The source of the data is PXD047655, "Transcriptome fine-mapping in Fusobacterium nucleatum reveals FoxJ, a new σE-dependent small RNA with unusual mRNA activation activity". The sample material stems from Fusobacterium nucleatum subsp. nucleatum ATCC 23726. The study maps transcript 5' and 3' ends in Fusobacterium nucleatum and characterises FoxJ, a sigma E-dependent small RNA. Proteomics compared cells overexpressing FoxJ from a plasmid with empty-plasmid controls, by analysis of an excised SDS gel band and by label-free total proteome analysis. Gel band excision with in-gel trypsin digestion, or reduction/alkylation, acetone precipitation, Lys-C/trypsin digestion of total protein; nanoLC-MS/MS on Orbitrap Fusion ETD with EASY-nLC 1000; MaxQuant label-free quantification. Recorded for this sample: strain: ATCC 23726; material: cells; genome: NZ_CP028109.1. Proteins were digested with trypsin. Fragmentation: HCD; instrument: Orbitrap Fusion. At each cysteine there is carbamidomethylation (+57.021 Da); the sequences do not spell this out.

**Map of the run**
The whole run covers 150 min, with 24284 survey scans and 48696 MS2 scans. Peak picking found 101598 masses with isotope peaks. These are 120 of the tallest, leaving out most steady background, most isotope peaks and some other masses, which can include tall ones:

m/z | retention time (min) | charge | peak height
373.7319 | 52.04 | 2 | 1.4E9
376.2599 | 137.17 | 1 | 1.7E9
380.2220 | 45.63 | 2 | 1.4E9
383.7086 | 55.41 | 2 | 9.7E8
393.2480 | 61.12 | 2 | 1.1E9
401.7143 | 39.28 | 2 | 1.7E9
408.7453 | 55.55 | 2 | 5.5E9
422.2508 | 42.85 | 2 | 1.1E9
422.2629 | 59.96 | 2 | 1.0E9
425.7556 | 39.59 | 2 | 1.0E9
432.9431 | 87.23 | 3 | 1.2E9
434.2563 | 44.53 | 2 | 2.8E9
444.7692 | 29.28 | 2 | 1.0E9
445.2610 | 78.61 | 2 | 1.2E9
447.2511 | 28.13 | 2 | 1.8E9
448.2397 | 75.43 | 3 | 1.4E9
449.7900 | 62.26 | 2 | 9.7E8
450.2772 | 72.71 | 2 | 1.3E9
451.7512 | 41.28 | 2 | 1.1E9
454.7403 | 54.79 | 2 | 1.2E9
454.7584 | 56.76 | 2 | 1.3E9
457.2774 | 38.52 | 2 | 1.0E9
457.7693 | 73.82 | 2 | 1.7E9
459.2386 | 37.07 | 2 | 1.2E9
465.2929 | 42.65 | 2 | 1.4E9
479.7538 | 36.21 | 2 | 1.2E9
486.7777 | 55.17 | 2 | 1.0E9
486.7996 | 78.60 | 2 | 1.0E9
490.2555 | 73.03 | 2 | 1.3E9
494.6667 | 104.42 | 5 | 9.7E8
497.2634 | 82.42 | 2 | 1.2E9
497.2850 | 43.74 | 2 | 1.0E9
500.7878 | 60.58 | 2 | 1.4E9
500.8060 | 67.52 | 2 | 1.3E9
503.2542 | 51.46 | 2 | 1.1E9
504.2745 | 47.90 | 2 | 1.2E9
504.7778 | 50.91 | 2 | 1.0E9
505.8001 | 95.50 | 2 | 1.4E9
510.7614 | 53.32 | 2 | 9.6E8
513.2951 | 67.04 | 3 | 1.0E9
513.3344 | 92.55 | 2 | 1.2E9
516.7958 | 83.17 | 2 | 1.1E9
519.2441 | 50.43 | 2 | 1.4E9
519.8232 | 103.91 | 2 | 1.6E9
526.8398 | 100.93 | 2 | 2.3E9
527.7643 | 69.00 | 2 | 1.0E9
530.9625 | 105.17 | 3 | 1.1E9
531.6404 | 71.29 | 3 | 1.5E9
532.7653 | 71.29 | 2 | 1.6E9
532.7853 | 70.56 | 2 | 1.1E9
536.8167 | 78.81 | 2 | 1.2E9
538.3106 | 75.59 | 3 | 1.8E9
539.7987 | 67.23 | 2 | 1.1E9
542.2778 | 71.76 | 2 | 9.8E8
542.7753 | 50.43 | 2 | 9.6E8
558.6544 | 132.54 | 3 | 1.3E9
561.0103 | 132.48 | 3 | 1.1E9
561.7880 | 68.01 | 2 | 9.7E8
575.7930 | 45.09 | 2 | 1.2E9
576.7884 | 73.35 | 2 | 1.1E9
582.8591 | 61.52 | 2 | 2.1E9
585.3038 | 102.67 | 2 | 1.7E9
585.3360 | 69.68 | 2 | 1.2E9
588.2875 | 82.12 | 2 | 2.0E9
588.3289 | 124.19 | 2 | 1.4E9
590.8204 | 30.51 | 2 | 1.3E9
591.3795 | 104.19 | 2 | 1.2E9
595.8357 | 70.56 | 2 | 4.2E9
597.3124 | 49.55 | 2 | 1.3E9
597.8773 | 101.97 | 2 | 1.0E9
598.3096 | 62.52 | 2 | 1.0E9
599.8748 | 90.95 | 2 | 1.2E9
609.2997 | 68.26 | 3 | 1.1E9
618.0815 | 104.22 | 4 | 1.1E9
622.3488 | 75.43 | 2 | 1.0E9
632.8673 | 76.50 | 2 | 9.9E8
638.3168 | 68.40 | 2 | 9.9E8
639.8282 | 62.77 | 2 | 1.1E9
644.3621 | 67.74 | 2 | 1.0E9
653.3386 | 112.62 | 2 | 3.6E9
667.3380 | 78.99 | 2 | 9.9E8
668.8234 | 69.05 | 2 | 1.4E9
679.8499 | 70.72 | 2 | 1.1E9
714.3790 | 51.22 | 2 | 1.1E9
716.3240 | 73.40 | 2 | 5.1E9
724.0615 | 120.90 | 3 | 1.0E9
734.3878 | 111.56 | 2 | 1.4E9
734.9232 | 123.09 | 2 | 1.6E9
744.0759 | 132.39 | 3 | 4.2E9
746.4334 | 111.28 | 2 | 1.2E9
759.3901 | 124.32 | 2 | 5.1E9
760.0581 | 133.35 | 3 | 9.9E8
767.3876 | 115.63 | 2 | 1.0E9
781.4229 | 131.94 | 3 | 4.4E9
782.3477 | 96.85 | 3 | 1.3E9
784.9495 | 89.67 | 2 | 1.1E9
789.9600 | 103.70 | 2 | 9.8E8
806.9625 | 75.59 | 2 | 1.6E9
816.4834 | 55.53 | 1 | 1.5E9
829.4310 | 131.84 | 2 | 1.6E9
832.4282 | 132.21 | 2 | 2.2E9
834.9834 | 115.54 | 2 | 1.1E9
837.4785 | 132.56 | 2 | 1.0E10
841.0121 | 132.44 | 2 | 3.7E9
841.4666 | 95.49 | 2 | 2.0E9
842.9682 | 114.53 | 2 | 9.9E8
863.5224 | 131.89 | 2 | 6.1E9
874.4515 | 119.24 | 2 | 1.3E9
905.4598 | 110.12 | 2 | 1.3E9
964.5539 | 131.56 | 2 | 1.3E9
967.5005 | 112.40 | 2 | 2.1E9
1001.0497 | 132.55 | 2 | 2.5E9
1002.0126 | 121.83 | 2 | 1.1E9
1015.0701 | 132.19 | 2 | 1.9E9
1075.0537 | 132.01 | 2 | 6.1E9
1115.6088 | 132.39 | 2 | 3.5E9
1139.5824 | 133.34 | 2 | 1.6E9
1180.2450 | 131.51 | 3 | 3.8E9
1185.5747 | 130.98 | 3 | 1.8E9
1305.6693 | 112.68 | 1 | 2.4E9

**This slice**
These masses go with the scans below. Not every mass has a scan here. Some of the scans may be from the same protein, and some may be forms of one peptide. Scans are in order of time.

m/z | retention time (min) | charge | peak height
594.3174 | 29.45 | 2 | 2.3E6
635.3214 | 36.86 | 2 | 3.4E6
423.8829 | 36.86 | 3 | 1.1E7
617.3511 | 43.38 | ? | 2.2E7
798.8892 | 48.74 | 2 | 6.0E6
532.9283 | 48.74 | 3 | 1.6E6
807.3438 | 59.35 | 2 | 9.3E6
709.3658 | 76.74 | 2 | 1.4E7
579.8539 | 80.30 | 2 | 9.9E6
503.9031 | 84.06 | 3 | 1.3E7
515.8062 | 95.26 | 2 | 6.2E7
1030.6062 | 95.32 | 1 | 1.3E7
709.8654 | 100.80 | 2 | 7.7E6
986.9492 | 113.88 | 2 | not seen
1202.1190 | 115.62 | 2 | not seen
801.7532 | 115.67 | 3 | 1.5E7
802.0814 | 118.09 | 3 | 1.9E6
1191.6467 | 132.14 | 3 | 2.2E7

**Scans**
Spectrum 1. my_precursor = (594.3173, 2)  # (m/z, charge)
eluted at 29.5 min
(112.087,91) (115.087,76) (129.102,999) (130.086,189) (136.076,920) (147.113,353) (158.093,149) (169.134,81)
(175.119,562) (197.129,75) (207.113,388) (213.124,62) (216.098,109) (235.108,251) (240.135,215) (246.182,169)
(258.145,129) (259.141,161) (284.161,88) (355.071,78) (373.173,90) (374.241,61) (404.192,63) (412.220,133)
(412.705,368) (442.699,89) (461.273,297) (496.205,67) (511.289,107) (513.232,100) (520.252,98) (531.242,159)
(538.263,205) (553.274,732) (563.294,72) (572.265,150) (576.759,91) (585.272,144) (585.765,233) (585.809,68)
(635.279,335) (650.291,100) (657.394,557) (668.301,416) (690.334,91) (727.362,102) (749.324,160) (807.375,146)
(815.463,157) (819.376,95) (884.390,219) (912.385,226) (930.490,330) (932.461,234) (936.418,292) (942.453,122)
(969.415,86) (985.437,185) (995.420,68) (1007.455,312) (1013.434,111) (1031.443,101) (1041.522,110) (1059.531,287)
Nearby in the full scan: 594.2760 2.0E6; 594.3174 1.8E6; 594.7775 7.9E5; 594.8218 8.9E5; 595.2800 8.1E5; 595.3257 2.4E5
Assignments: 147.113 (y1 +K); 246.182 (y2 +V); 374.241 (y3 +Q); 461.273 (y4 +S); 657.394 (y6 +PV); 815.463 (y8 +GT); 930.490 (y9 +D); 1059.531 (y10 +E); 258.145 (b2 +KE); 373.173 (b3 +D); 531.242 (b5 +GT); 727.362 (b7 +PV); 942.453 (b9 +SQ); 1041.522 (b10 +V); 129.102 (y1-H2O); 130.086 (y1-NH3); 240.135 (b2-H2O); 513.232 (b5-H2O); 585.809 (precursor-NH3^2); 284.161 (int PVS); 412.220 (int PVSQ); 511.289 (int PVSQV)
Best match: KEDGTPVSQVK, 0.99
From: DUF1456 domain-containing protein (HMPREF0397_0584, D5RBJ9)

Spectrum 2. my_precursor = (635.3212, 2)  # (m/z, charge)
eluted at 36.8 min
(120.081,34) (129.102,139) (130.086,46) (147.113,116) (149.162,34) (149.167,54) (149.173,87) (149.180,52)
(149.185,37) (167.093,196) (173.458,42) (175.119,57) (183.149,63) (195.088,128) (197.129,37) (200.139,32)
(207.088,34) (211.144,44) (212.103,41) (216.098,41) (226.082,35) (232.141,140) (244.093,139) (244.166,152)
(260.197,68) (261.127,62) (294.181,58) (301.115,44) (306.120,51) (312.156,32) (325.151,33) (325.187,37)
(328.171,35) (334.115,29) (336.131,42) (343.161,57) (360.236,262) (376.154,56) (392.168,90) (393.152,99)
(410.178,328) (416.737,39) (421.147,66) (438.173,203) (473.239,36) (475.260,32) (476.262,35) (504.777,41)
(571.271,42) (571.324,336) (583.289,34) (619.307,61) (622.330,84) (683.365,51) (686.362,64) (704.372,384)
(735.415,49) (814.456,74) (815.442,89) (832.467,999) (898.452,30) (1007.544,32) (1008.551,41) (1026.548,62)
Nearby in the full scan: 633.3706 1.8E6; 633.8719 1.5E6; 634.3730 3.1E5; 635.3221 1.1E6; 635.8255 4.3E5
Assignments: 147.113 (y1 +K); 360.236 (y3 +GR); 475.260 (y4 +D); 622.330 (y5 +F); 735.415 (y6 +L); 832.467 (y7 +P); 416.737 (y7^2); 1026.548 (y9 +GH); 244.093 (b2 +NE); 301.115 (b3 +G); 438.173 (b4 +H); 129.102 (y1-H2O); 130.086 (y1-NH3); 814.456 (y7-H2O); 815.442 (y7-NH3); 476.262 (y8-H2O^2); 504.777 (y9-H2O^2); 226.082 (b2-H2O); 421.147 (b4-NH3); 216.098 (a2); 410.178 (a4); 167.093 (int GH-CO); 183.149 (int PL-CO); 195.088 (int GH); 211.144 (int PL); 473.239 (int PLFD); 686.362 (int PLFDGR); 120.081 (immonium F)
Best match: NEGHPLFDGRK, 0.99
From: ATP synthase gamma chain (atpG, Q8RGE1)

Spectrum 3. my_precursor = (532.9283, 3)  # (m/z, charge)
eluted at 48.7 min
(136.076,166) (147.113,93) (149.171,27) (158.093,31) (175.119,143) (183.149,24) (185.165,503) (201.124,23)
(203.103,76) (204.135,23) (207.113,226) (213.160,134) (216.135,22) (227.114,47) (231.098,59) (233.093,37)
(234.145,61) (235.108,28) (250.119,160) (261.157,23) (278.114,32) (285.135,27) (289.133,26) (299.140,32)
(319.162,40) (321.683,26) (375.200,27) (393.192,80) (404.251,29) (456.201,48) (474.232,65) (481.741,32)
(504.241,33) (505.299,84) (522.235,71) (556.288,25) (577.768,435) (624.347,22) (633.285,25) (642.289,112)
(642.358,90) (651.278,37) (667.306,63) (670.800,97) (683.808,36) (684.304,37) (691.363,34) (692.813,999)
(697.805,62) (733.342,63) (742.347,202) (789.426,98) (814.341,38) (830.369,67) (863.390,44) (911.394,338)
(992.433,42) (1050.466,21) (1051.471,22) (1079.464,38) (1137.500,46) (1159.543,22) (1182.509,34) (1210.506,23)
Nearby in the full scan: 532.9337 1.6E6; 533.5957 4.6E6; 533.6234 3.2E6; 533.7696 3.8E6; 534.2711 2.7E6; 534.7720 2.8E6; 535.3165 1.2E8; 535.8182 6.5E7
Assignments: 175.119 (y1 +R); 393.192 (y3 +SM); 522.235 (y4 +E); 651.278 (y5 +E); 814.341 (y6 +Y); 911.394 (y7 +P); 456.201 (y7^2); 577.768 (y9^2 +SR); 642.289 (y10^2 +E); 692.813 (y11^2 +T); 742.347 (y12^2 +V); 213.160 (b2 +LV); 158.093 (y1-NH3); 289.133 (y2-NH3); 1050.466 (y8-NH3); 1137.500 (y9-NH3); 633.285 (y10-H2O^2); 683.808 (y11-H2O^2); 684.304 (y11-NH3^2); 733.342 (y12-H2O^2); 185.165 (a2); 201.124 (int VT); 203.103 (int TE-CO); 231.098 (int TE); 474.232 (int TESR); 136.076 (immonium Y); 1051.471 (y8-NH3+i)
Best match: LVTESRPYEESMR, 0.99
From: ATP synthase gamma chain (atpG, Q8RGE1)

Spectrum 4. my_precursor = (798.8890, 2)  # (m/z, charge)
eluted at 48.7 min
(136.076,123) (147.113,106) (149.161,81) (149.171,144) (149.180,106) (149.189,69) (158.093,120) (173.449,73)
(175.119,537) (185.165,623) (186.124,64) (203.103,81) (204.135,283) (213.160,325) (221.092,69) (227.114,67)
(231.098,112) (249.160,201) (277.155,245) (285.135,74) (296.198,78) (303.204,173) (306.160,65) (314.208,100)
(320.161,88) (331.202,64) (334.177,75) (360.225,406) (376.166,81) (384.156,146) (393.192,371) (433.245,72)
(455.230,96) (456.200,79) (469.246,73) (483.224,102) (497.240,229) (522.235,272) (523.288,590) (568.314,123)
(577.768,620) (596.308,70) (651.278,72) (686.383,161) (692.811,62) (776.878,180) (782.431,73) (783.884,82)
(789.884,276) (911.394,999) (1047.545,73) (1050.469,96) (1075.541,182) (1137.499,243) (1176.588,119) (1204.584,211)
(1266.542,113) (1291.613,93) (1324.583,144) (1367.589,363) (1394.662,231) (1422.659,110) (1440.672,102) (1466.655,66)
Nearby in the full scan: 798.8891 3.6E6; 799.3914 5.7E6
Same neutral mass as scan 3, at another charge and at about the same time. Recurring here: scan 3's y1, y3, y4, y5, y7, y7^2, y9^2 and y11^2.
Assignments: 175.119 (y1 +R); 306.160 (y2 +M); 393.192 (y3 +S); 522.235 (y4 +E); 651.278 (y5 +E); 911.394 (y7 +PY); 456.200 (y7^2); 577.768 (y9^2 +SR); 692.811 (y11^2 +TE); 213.160 (b2 +LV); 314.208 (b3 +T); 686.383 (b6 +ESR); 1075.541 (b9 +PYE); 1204.584 (b10 +E); 1291.613 (b11 +S); 1422.659 (b12 +M); 158.093 (y1-NH3); 376.166 (y3-NH3); 1050.469 (y8-NH3); 1137.499 (y9-NH3); 1266.542 (y10-NH3); 1367.589 (y11-NH3); 1466.655 (y12-NH3); 296.198 (b3-H2O); 185.165 (a2); 1047.545 (a9); 1176.588 (a10); 1394.662 (a12); 789.884 (precursor-H2O^2); 203.103 (int TE-CO); 231.098 (int TE); 136.076 (immonium Y)
Best match: LVTESRPYEESMR, 0.99
From: ATP synthase gamma chain (atpG, Q8RGE1)

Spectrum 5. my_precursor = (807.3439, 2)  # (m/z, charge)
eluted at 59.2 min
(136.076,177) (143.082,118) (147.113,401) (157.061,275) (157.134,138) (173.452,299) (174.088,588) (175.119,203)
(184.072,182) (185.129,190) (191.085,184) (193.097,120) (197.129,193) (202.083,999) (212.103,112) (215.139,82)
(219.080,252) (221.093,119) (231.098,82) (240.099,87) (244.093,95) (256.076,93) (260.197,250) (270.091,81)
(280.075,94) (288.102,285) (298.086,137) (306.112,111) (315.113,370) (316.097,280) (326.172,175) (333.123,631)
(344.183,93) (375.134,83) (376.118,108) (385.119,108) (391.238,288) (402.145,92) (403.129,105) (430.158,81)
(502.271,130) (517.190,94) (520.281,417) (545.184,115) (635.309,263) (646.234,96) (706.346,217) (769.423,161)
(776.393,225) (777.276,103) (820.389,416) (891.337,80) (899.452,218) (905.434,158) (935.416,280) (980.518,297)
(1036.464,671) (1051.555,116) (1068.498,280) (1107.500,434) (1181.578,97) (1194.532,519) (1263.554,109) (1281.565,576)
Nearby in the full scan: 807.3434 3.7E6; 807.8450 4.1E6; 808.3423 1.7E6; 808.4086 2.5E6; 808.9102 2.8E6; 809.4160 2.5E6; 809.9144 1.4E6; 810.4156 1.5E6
Assignments: 147.113 (y1 +K); 260.197 (y2 +I); 391.238 (y3 +M); 520.281 (y4 +E); 635.309 (y5 +D); 706.346 (y6 +A); 820.389 (y7 +N); 935.416 (y8 +D); 1036.464 (y9 +T); 1107.500 (y10 +A); 1194.532 (y11 +S); 1281.565 (y12 +S); 202.083 (b2 +NS); 333.123 (b3 +M); 502.271 (y4-H2O); 1263.554 (y12-H2O); 184.072 (b2-H2O); 315.113 (b3-H2O); 316.097 (b3-NH3); 402.145 (b4-H2O); 403.129 (b4-NH3); 777.276 (b8-NH3); 174.088 (a2); 191.085 (int SM-CO); 219.080 (int SM); 288.102 (int SMS-H2O); 306.112 (int SMS); 376.118 (int DEM); 430.158 (int NADE)
Best match: NSMSSATDNADEMIK, 0.99
From: ATP synthase gamma chain (atpG, Q8RGE1)

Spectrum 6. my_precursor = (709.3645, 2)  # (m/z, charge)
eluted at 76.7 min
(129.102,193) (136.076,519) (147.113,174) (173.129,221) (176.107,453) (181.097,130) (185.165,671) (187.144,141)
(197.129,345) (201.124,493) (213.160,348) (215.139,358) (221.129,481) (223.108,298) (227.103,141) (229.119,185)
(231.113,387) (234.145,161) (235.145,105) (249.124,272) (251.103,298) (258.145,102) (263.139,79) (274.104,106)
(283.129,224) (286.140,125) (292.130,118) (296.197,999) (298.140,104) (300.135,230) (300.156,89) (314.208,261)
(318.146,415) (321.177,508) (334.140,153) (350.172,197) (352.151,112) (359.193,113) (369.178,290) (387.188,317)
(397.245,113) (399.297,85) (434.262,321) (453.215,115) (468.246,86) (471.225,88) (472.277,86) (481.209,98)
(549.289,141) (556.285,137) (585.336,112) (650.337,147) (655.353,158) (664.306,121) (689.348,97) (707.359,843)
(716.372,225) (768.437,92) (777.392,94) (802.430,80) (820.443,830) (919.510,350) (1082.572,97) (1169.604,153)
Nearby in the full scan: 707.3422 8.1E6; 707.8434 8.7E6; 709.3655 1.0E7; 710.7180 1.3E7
Assignments: 147.113 (y1 +K); 234.145 (y2 +S); 321.177 (y3 +S); 434.262 (y4 +I); 549.289 (y5 +D); 650.337 (y6 +T); 707.359 (y7 +G); 820.443 (y8 +I); 919.510 (y9 +V); 1082.572 (y10 +Y); 1169.604 (y11 +S); 249.124 (b2 +FT); 129.102 (y1-H2O); 689.348 (y7-H2O); 802.430 (y8-H2O); 231.113 (b2-H2O); 318.146 (b3-H2O); 481.209 (b4-H2O); 221.129 (a2); 274.104 (int GTD); 334.140 (int TSY-H2O); 350.172 (int SYV); 352.151 (int TSY); 387.188 (int IGTD); 136.076 (immonium Y)
Best match: FTSYVIGTDISSK, 0.99
From: Methyltransferase domain protein (HMPREF0397_0765, D5RC30)

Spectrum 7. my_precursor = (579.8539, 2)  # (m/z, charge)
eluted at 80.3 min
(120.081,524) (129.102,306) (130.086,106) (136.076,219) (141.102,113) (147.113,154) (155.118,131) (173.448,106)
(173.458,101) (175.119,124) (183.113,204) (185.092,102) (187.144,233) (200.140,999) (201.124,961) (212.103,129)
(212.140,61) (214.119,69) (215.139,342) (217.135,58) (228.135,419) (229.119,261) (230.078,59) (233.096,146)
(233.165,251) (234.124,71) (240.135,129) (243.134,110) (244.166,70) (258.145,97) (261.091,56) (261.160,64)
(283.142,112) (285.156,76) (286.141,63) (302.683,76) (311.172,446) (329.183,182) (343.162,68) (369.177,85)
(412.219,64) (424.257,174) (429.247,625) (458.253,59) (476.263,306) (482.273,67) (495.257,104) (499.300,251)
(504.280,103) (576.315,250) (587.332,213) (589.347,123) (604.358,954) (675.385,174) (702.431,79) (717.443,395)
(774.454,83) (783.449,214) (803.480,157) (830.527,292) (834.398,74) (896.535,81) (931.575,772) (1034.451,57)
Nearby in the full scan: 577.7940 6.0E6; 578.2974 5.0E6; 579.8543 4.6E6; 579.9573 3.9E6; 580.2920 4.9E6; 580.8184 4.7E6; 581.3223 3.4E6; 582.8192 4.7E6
Assignments: 147.113 (y1 +K); 604.358 (y5); 302.683 (y5^2); 717.443 (y6 +I); 830.527 (y7 +I); 931.575 (y8 +T); 228.135 (b2 +NI); 329.183 (b3 +T); 129.102 (y1-H2O); 130.086 (y1-NH3); 587.332 (y5-NH3); 311.172 (b3-H2O); 424.257 (b4-H2O); 200.140 (a2); 187.144 (int IT-CO); 215.139 (int IT); 458.253 (int PFGR); 120.081 (immonium F)
Best match: NITIIPFGRK, 0.99
From: ATP synthase gamma chain (atpG, Q8RGE1)
Probable co-eluting peptide: DIGTVVFPNAK/2 at m/z 580.82, with 229.119 (b2); 286.141 (b3); 429.247 (y4); 576.315 (y5); 675.385 (y6); 774.454 (y7)

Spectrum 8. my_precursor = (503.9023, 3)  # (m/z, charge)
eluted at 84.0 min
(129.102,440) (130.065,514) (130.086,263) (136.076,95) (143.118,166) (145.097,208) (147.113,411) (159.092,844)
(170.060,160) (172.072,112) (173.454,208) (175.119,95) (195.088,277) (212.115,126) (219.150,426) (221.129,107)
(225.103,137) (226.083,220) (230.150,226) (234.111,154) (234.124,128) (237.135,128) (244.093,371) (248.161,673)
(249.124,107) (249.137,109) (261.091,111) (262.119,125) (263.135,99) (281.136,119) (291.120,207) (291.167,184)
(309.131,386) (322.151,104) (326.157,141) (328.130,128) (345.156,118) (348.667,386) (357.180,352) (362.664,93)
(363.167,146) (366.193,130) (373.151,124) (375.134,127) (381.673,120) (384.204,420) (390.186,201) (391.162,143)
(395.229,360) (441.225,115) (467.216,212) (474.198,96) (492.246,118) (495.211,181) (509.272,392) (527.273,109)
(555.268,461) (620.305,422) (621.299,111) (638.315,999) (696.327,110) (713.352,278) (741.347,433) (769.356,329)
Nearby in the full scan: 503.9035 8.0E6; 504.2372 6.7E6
Assignments: 147.113 (y1 +K); 248.161 (y2 +T); 395.229 (y3 +F); 509.272 (y4 +N); 638.315 (y5 +E); 769.356 (y6 +M); 384.204 (b3 +FVH); 441.225 (b4 +G); 555.268 (b5 +N); 741.347 (b6 +W); 129.102 (y1-H2O); 130.086 (y1-NH3); 230.150 (y2-H2O); 492.246 (y4-NH3); 620.305 (y5-H2O); 366.193 (b3-H2O); 362.664 (b6-NH3^2); 219.150 (a2); 527.273 (a5); 713.352 (a6); 172.072 (int GN); 195.088 (int HG); 221.129 (int FT-CO); 226.083 (int EN-H2O); 234.124 (int NF-CO); 237.135 (int VH); 244.093 (int EN); 249.124 (int FT); 261.091 (int ME); 262.119 (int NF); 309.131 (int HGN); 345.156 (int NFT-H2O); 363.167 (int NFT); 373.151 (int ENF-H2O); 375.134 (int MEN); 391.162 (int ENF); 495.211 (int HGNW); 159.092 (immonium W)
Best match: FVHGNWMENFTK, 0.99
From: Methyltransferase domain protein (HMPREF0397_0765, D5RC30)

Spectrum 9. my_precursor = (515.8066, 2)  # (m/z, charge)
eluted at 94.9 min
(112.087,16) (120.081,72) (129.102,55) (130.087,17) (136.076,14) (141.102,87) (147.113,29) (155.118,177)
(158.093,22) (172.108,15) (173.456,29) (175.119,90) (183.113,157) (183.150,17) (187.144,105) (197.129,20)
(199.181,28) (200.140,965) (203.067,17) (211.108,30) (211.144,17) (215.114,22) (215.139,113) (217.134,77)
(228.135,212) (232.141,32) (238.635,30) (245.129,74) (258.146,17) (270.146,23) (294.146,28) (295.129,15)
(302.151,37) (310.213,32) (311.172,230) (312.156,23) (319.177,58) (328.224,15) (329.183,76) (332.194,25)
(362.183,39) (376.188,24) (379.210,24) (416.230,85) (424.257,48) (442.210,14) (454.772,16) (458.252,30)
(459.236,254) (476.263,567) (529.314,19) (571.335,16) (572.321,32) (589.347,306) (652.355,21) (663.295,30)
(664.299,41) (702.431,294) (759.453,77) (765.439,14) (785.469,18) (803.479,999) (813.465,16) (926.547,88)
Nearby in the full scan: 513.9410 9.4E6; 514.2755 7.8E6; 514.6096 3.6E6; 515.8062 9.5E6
Relative to scan 7, the neutral mass is about 128.09 Da lighter. Shared peaks include that scan's b2 and b3. Shifted by that mass, divided by the ion's charge: scan 7's y5 to 476.263 (y4 here), y5^2 to 238.635 (y4^2 here), y6 to 589.347 (y5 here), y7 to 702.431 (y6 here), y8 to 803.479 (y7 here).
Assignments: 175.119 (y1 +R); 232.141 (y2 +G); 379.210 (y3 +F); 476.263 (y4 +P); 238.635 (y4^2); 589.347 (y5 +I); 702.431 (y6 +I); 803.479 (y7 +T); 228.135 (b2 +NI); 329.183 (b3 +T); 158.093 (y1-NH3); 215.114 (y2-NH3); 362.183 (y3-NH3); 458.252 (y4-H2O); 459.236 (y4-NH3); 572.321 (y5-NH3); 785.469 (y7-H2O); 211.108 (b2-NH3); 311.172 (b3-H2O); 312.156 (b3-NH3); 424.257 (b4-H2O); 200.140 (a2); 183.150 (int IP-CO); 187.144 (int IT-CO); 197.129 (int IT-H2O); 211.144 (int IP); 215.139 (int IT); 217.134 (int PF-CO); 245.129 (int PF); 302.151 (int PFG); 310.213 (int ITI-H2O); 328.224 (int ITI); 112.087 (immonium R-NH3); 120.081 (immonium F)
Best match: NITIIPFGR, 0.99
From: ATP synthase gamma chain (atpG, Q8RGE1)

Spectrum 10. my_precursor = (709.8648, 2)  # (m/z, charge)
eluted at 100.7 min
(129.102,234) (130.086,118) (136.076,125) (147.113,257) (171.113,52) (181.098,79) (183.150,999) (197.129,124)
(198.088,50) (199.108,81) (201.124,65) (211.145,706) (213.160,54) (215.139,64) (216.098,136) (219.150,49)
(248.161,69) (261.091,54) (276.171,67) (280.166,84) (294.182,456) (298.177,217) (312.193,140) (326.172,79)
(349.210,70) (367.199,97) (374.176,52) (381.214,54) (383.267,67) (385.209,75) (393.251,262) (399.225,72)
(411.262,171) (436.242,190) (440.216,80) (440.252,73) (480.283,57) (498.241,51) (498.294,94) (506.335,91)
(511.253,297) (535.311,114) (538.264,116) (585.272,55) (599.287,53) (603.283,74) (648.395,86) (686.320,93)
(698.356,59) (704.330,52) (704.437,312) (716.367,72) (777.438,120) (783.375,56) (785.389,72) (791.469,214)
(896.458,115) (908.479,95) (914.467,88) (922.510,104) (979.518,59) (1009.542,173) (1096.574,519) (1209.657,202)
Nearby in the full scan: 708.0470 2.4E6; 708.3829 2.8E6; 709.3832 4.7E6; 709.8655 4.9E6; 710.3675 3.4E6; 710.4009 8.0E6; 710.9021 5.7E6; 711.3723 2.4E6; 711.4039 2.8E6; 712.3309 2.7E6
Assignments: 147.113 (y1 +K); 248.161 (y2 +T); 349.210 (y3 +T); 436.242 (y4 +S); 535.311 (y5 +V); 648.395 (y6 +I); 777.438 (y7 +E); 908.479 (y8 +M); 979.518 (y9 +A); 326.172 (b3 +[-17.0265]-QIT); 440.216 (b4 +N); 511.253 (b5 +A); 129.102 (y1-H2O); 130.086 (y1-NH3); 197.129 (a2); 298.177 (a3); 374.176 (int MEI)
Best match: [-17.0265]-QITNAMEIVSTTK, 0.99
From: ATP synthase gamma chain (atpG, Q8RGE1)
Probable co-eluting peptide: IPLSSMSPTIVFK/2 at m/z 710.40, with 211.145 (b2); 294.182 (y2); 393.251 (y3); 411.262 (b4); 498.294 (b5); 506.335 (y4); 704.437 (y6); 716.367 (b7); 791.469 (y7); 914.467 (b9); 922.510 (y8); 1009.542 (y9); 1096.574 (y10); 1209.657 (y11)

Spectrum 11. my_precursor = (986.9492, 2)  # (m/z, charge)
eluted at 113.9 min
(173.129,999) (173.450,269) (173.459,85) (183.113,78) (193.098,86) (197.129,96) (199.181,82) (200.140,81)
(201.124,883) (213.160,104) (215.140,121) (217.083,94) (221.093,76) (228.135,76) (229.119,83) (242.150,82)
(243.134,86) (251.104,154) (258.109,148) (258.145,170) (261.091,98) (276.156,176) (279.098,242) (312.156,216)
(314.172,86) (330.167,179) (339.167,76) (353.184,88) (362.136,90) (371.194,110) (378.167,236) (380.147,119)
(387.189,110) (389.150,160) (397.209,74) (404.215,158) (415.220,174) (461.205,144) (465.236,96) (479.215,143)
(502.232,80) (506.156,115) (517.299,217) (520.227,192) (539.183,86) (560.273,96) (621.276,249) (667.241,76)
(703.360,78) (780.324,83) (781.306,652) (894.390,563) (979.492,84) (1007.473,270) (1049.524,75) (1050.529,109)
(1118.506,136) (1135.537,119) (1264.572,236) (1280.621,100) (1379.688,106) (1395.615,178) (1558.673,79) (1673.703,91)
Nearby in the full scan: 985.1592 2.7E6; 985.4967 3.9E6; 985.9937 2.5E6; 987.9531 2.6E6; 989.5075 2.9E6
Assignments: 276.156 (y2 +EK); 520.227 (y4 +DE); 621.276 (y5 +T); 781.306 (y6 +C); 894.390 (y7 +I); 1007.473 (y8 +I); 1135.537 (y9 +Q); 1264.572 (y10 +E); 1395.615 (y11 +M); 1558.673 (y12 +Y); 1673.703 (y13 +D); 201.124 (b2 +TV); 415.220 (b4 +VD); 258.145 (y2-H2O); 387.189 (y3-H2O); 1118.506 (y9-NH3); 183.113 (b2-H2O); 397.209 (b4-H2O); 560.273 (b5-H2O); 173.129 (a2); 217.083 (int TD); 242.150 (int QI); 251.104 (int DY-CO); 258.109 (int EQ); 261.091 (int ME); 279.098 (int DY); 314.172 (int VVD); 353.184 (int EQI-H2O); 371.194 (int EQI); 378.167 (int VDY); 389.150 (int MEQ); 502.232 (int MEQI); 506.156 (int CTDE); 539.183 (int DYME)
Best match: TVVDYMEQIICTDEEK, 0.99
From: Methyltransferase domain protein (HMPREF0397_0765, D5RC30)

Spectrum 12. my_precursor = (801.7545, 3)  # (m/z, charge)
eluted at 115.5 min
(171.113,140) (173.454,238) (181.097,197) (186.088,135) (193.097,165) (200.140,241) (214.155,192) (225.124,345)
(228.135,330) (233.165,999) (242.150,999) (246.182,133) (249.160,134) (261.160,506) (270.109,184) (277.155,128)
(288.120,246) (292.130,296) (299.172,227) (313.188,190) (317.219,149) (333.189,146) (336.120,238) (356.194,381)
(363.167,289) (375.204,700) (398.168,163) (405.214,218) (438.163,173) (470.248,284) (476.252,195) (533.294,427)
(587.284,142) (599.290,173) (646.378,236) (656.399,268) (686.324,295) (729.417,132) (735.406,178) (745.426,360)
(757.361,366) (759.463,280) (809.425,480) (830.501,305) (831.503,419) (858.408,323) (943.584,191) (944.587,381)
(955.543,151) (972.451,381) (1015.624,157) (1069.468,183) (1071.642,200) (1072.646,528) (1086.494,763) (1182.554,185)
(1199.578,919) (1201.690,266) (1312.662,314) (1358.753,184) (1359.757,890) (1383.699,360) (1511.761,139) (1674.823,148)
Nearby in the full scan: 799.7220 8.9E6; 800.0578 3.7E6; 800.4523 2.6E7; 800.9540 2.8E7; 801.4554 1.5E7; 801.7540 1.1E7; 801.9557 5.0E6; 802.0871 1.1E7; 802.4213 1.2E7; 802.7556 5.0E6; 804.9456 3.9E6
Assignments: 333.189 (y3 +SAR); 470.248 (y4 +H); 599.290 (y5 +E); 686.324 (y6 +S); 757.361 (y7 +A); 858.408 (y8 +T); 972.451 (y9 +N); 1086.494 (y10 +N); 1199.578 (y11 +L); 1312.662 (y12 +I); 1383.699 (y13 +A); 1511.761 (y14 +Q); 1674.823 (y15 +Y); 261.160 (b2 +FI); 375.204 (b3 +N); 1069.468 (y10-NH3); 1182.554 (y11-NH3); 233.165 (a2); 270.109 (int ASE-H2O); 288.120 (int ASE); 313.188 (int QAI); 356.194 (int NLQ); 363.167 (int YQA); 405.214 (int QIY); 476.252 (int IYQA)
Best match: FINLQIYQAILNNTASEHSAR, 0.99
From: ATP synthase gamma chain (atpG, Q8RGE1)
Probable co-eluting peptide: IQGTEGALALISEAVK/2 at m/z 800.45, with 242.150 (b2); 246.182 (y2); 299.172 (b3); 317.219 (y3); 533.294 (y5); 646.378 (y6); 759.463 (y7); 830.501 (y8); 943.584 (y9); 1071.642 (y11); 1358.753 (y14)

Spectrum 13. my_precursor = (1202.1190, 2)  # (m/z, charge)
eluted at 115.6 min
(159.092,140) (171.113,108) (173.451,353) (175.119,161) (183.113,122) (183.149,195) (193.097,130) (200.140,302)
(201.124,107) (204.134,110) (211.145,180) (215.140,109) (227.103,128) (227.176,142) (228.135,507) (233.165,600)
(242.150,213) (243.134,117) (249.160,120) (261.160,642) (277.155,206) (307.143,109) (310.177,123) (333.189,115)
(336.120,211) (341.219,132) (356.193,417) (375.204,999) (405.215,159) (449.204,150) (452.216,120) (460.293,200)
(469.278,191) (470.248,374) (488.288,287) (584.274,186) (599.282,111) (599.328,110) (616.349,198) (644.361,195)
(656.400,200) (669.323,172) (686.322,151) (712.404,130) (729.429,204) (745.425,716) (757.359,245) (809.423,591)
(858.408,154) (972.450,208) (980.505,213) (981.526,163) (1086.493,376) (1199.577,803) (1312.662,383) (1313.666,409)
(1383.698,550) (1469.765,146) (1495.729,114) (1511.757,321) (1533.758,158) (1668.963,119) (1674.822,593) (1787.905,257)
Same neutral mass as scan 12, at another charge and at about the same time. The peaks in common include that scan's y8, y9, y10, y11, y12, y13, y14 and y15.
Assignments: 175.119 (y1 +R); 333.189 (y3 +SA); 470.248 (y4 +H); 686.322 (y6 +SE); 757.359 (y7 +A); 858.408 (y8 +T); 972.450 (y9 +N); 1086.493 (y10 +N); 1199.577 (y11 +L); 1312.662 (y12 +I); 1383.698 (y13 +A); 1511.757 (y14 +Q); 1674.822 (y15 +Y); 1787.905 (y16 +I); 261.160 (b2 +FI); 375.204 (b3 +N); 488.288 (b4 +L); 616.349 (b5 +Q); 729.429 (b6 +I); 712.404 (b6-NH3); 233.165 (a2); 460.293 (a4); 200.140 (int IN-CO); 227.176 (int IL); 228.135 (int IN); 242.150 (int LQ); 249.160 (int IY-CO); 277.155 (int IY); 341.219 (int INL); 356.193 (int NLQ); 405.215 (int QIY); 469.278 (int INLQ); 1313.666 (y12+i)
Best match: FINLQIYQAILNNTASEHSAR, 0.90
From: ATP synthase gamma chain (atpG, Q8RGE1)

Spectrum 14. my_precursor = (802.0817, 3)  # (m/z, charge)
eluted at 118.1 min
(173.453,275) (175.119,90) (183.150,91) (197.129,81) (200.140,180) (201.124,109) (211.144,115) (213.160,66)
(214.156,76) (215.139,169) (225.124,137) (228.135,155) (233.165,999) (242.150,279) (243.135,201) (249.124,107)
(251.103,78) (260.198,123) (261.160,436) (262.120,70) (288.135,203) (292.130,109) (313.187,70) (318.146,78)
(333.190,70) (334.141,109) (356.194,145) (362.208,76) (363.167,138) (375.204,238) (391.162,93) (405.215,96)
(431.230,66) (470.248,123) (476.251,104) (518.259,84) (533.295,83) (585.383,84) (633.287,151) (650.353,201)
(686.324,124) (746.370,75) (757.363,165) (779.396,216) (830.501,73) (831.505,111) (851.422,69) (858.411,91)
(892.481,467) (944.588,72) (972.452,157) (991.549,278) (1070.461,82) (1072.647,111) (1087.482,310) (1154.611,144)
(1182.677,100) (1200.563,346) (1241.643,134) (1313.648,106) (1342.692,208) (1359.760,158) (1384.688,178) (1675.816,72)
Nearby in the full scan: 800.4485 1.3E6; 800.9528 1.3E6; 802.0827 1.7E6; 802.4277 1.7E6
Against scan 12, the neutral mass is about 0.98 Da heavier. The peaks in common include scan 12's b2, b3, y3, y4, y6, y7, y8 and y9. Shifted by that mass: scan 12's y10 to 1087.482, y11 to 1200.563, y12 to 1313.648, y13 to 1384.688, y15 to 1675.816.
Assignments: 175.119 (y1 +R); 333.190 (y3 +SA); 470.248 (y4 +H); 686.324 (y6 +SE); 757.363 (y7 +A); 858.411 (y8 +T); 972.452 (y9 +N); 1087.482 (y10 +N[+0.9840]); 1200.563 (y11 +L); 1313.648 (y12 +I); 1384.688 (y13 +A); 1675.816 (y15 +YQ); 261.160 (b2 +FI); 375.204 (b3 +N); 1070.461 (y10-NH3); 233.165 (a2); 200.140 (int IN-CO); 214.156 (int LQ-CO); 228.135 (int IN); 242.150 (int LQ); 292.130 (int YQ); 313.187 (int QAI); 356.194 (int NLQ); 363.167 (int YQA); 405.215 (int QIY); 476.251 (int IYQA)
Best match: FINLQIYQAILN[+0.9840]NTASEHSAR, 0.95
From: ATP synthase gamma chain (atpG, Q8RGE1)

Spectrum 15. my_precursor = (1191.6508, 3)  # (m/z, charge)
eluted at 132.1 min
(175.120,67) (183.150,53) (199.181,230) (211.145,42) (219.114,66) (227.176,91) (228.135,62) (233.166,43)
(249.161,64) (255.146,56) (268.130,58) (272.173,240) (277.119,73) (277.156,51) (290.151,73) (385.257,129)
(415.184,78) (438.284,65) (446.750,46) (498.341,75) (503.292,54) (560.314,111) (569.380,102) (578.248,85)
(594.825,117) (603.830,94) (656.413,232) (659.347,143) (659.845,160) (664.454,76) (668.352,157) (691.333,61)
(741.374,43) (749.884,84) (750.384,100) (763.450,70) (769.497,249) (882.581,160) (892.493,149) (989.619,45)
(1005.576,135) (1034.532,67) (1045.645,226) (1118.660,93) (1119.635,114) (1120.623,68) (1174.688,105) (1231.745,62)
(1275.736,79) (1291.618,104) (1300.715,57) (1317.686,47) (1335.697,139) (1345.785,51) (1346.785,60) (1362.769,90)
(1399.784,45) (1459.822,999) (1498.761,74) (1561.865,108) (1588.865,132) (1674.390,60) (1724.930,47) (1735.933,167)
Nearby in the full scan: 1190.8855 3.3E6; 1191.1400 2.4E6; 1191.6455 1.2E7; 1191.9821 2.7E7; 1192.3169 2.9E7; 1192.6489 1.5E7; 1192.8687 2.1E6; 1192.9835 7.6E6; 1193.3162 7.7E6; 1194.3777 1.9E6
Assignments: 175.120 (y1 +R); 272.173 (y2 +P); 385.257 (y3 +L); 498.341 (y4 +L); 569.380 (y5 +A); 656.413 (y6 +S); 769.497 (y7 +L); 882.581 (y8 +I); 1045.645 (y9 +Y); 1174.688 (y10 +E); 1275.736 (y11 +T); 1362.769 (y12 +S); 1459.822 (y13 +P); 1588.865 (y14 +E); 1735.933 (y15 +F); 227.176 (b2 +II); 664.454 (b6); 989.619 (b9 +PEV); 1118.660 (b10 +E); 1231.745 (b11 +L); 1345.785 (b12 +N); 1561.865 (b14 +SE); 1724.930 (b15 +Y); 255.146 (y2-NH3); 199.181 (a2); 183.150 (int IP-CO); 211.145 (int IP); 228.135 (int LN); 249.161 (int YI-CO); 277.119 (int FE); 277.156 (int YI); 415.184 (int EPST); 438.284 (int PIAR); 578.248 (int PSTEY); 691.333 (int PSTEYI); 1346.785 (b12+i)
Best match: IIPIARPEVELNSEYIFEPSTEYILSALLPR, 0.99
From: a variant or close relative of ATP synthase gamma chain (atpG, Q8RGE1)

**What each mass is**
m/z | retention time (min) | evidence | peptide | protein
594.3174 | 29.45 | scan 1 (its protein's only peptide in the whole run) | KEDGTPVSQVK | DUF1456 domain-containing protein (D5RBJ9) (rests on one peptide)
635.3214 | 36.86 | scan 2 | NEGHPLFDGRK | atpG
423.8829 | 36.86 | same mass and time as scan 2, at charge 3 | NEGHPLFDGRK | atpG
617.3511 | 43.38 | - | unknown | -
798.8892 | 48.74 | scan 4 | LVTESRPYEESMR | atpG
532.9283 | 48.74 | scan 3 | LVTESRPYEESMR | atpG
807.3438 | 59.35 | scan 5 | NSMSSATDNADEMIK | atpG
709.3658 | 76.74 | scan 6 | FTSYVIGTDISSK | Methyltransferase domain protein (D5RC30)
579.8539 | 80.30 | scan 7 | NITIIPFGRK | atpG
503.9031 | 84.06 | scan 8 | FVHGNWMENFTK | Methyltransferase domain protein (D5RC30)
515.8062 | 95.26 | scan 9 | NITIIPFGR | atpG
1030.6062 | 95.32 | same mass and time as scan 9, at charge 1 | NITIIPFGR | atpG
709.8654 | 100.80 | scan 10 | [-17.0265]-QITNAMEIVSTTK | atpG
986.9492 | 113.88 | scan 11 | TVVDYMEQIICTDEEK | Methyltransferase domain protein (D5RC30)
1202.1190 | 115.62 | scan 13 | FINLQIYQAILNNTASEHSAR | atpG
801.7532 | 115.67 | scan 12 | FINLQIYQAILNNTASEHSAR | atpG
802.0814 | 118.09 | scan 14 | FINLQIYQAILN[+0.9840]NTASEHSAR | atpG
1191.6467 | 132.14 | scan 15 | IIPIARPEVELNSEYIFEPSTEYILSALLPR | a variant or close relative of atpG

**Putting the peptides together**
- Scans 2, 3, 4, 5, 7, 9, 10, 12, 13, 14 and 15: 8 peptides of ATP synthase gamma chain (atpG, Q8RGE1) or of its close relatives.
- Scans 6, 8 and 11: 3 peptides of Methyltransferase domain protein (HMPREF0397_0765, D5RC30). These scans cover residues 82-94, 111-122 and 217-232 of its 266 residues.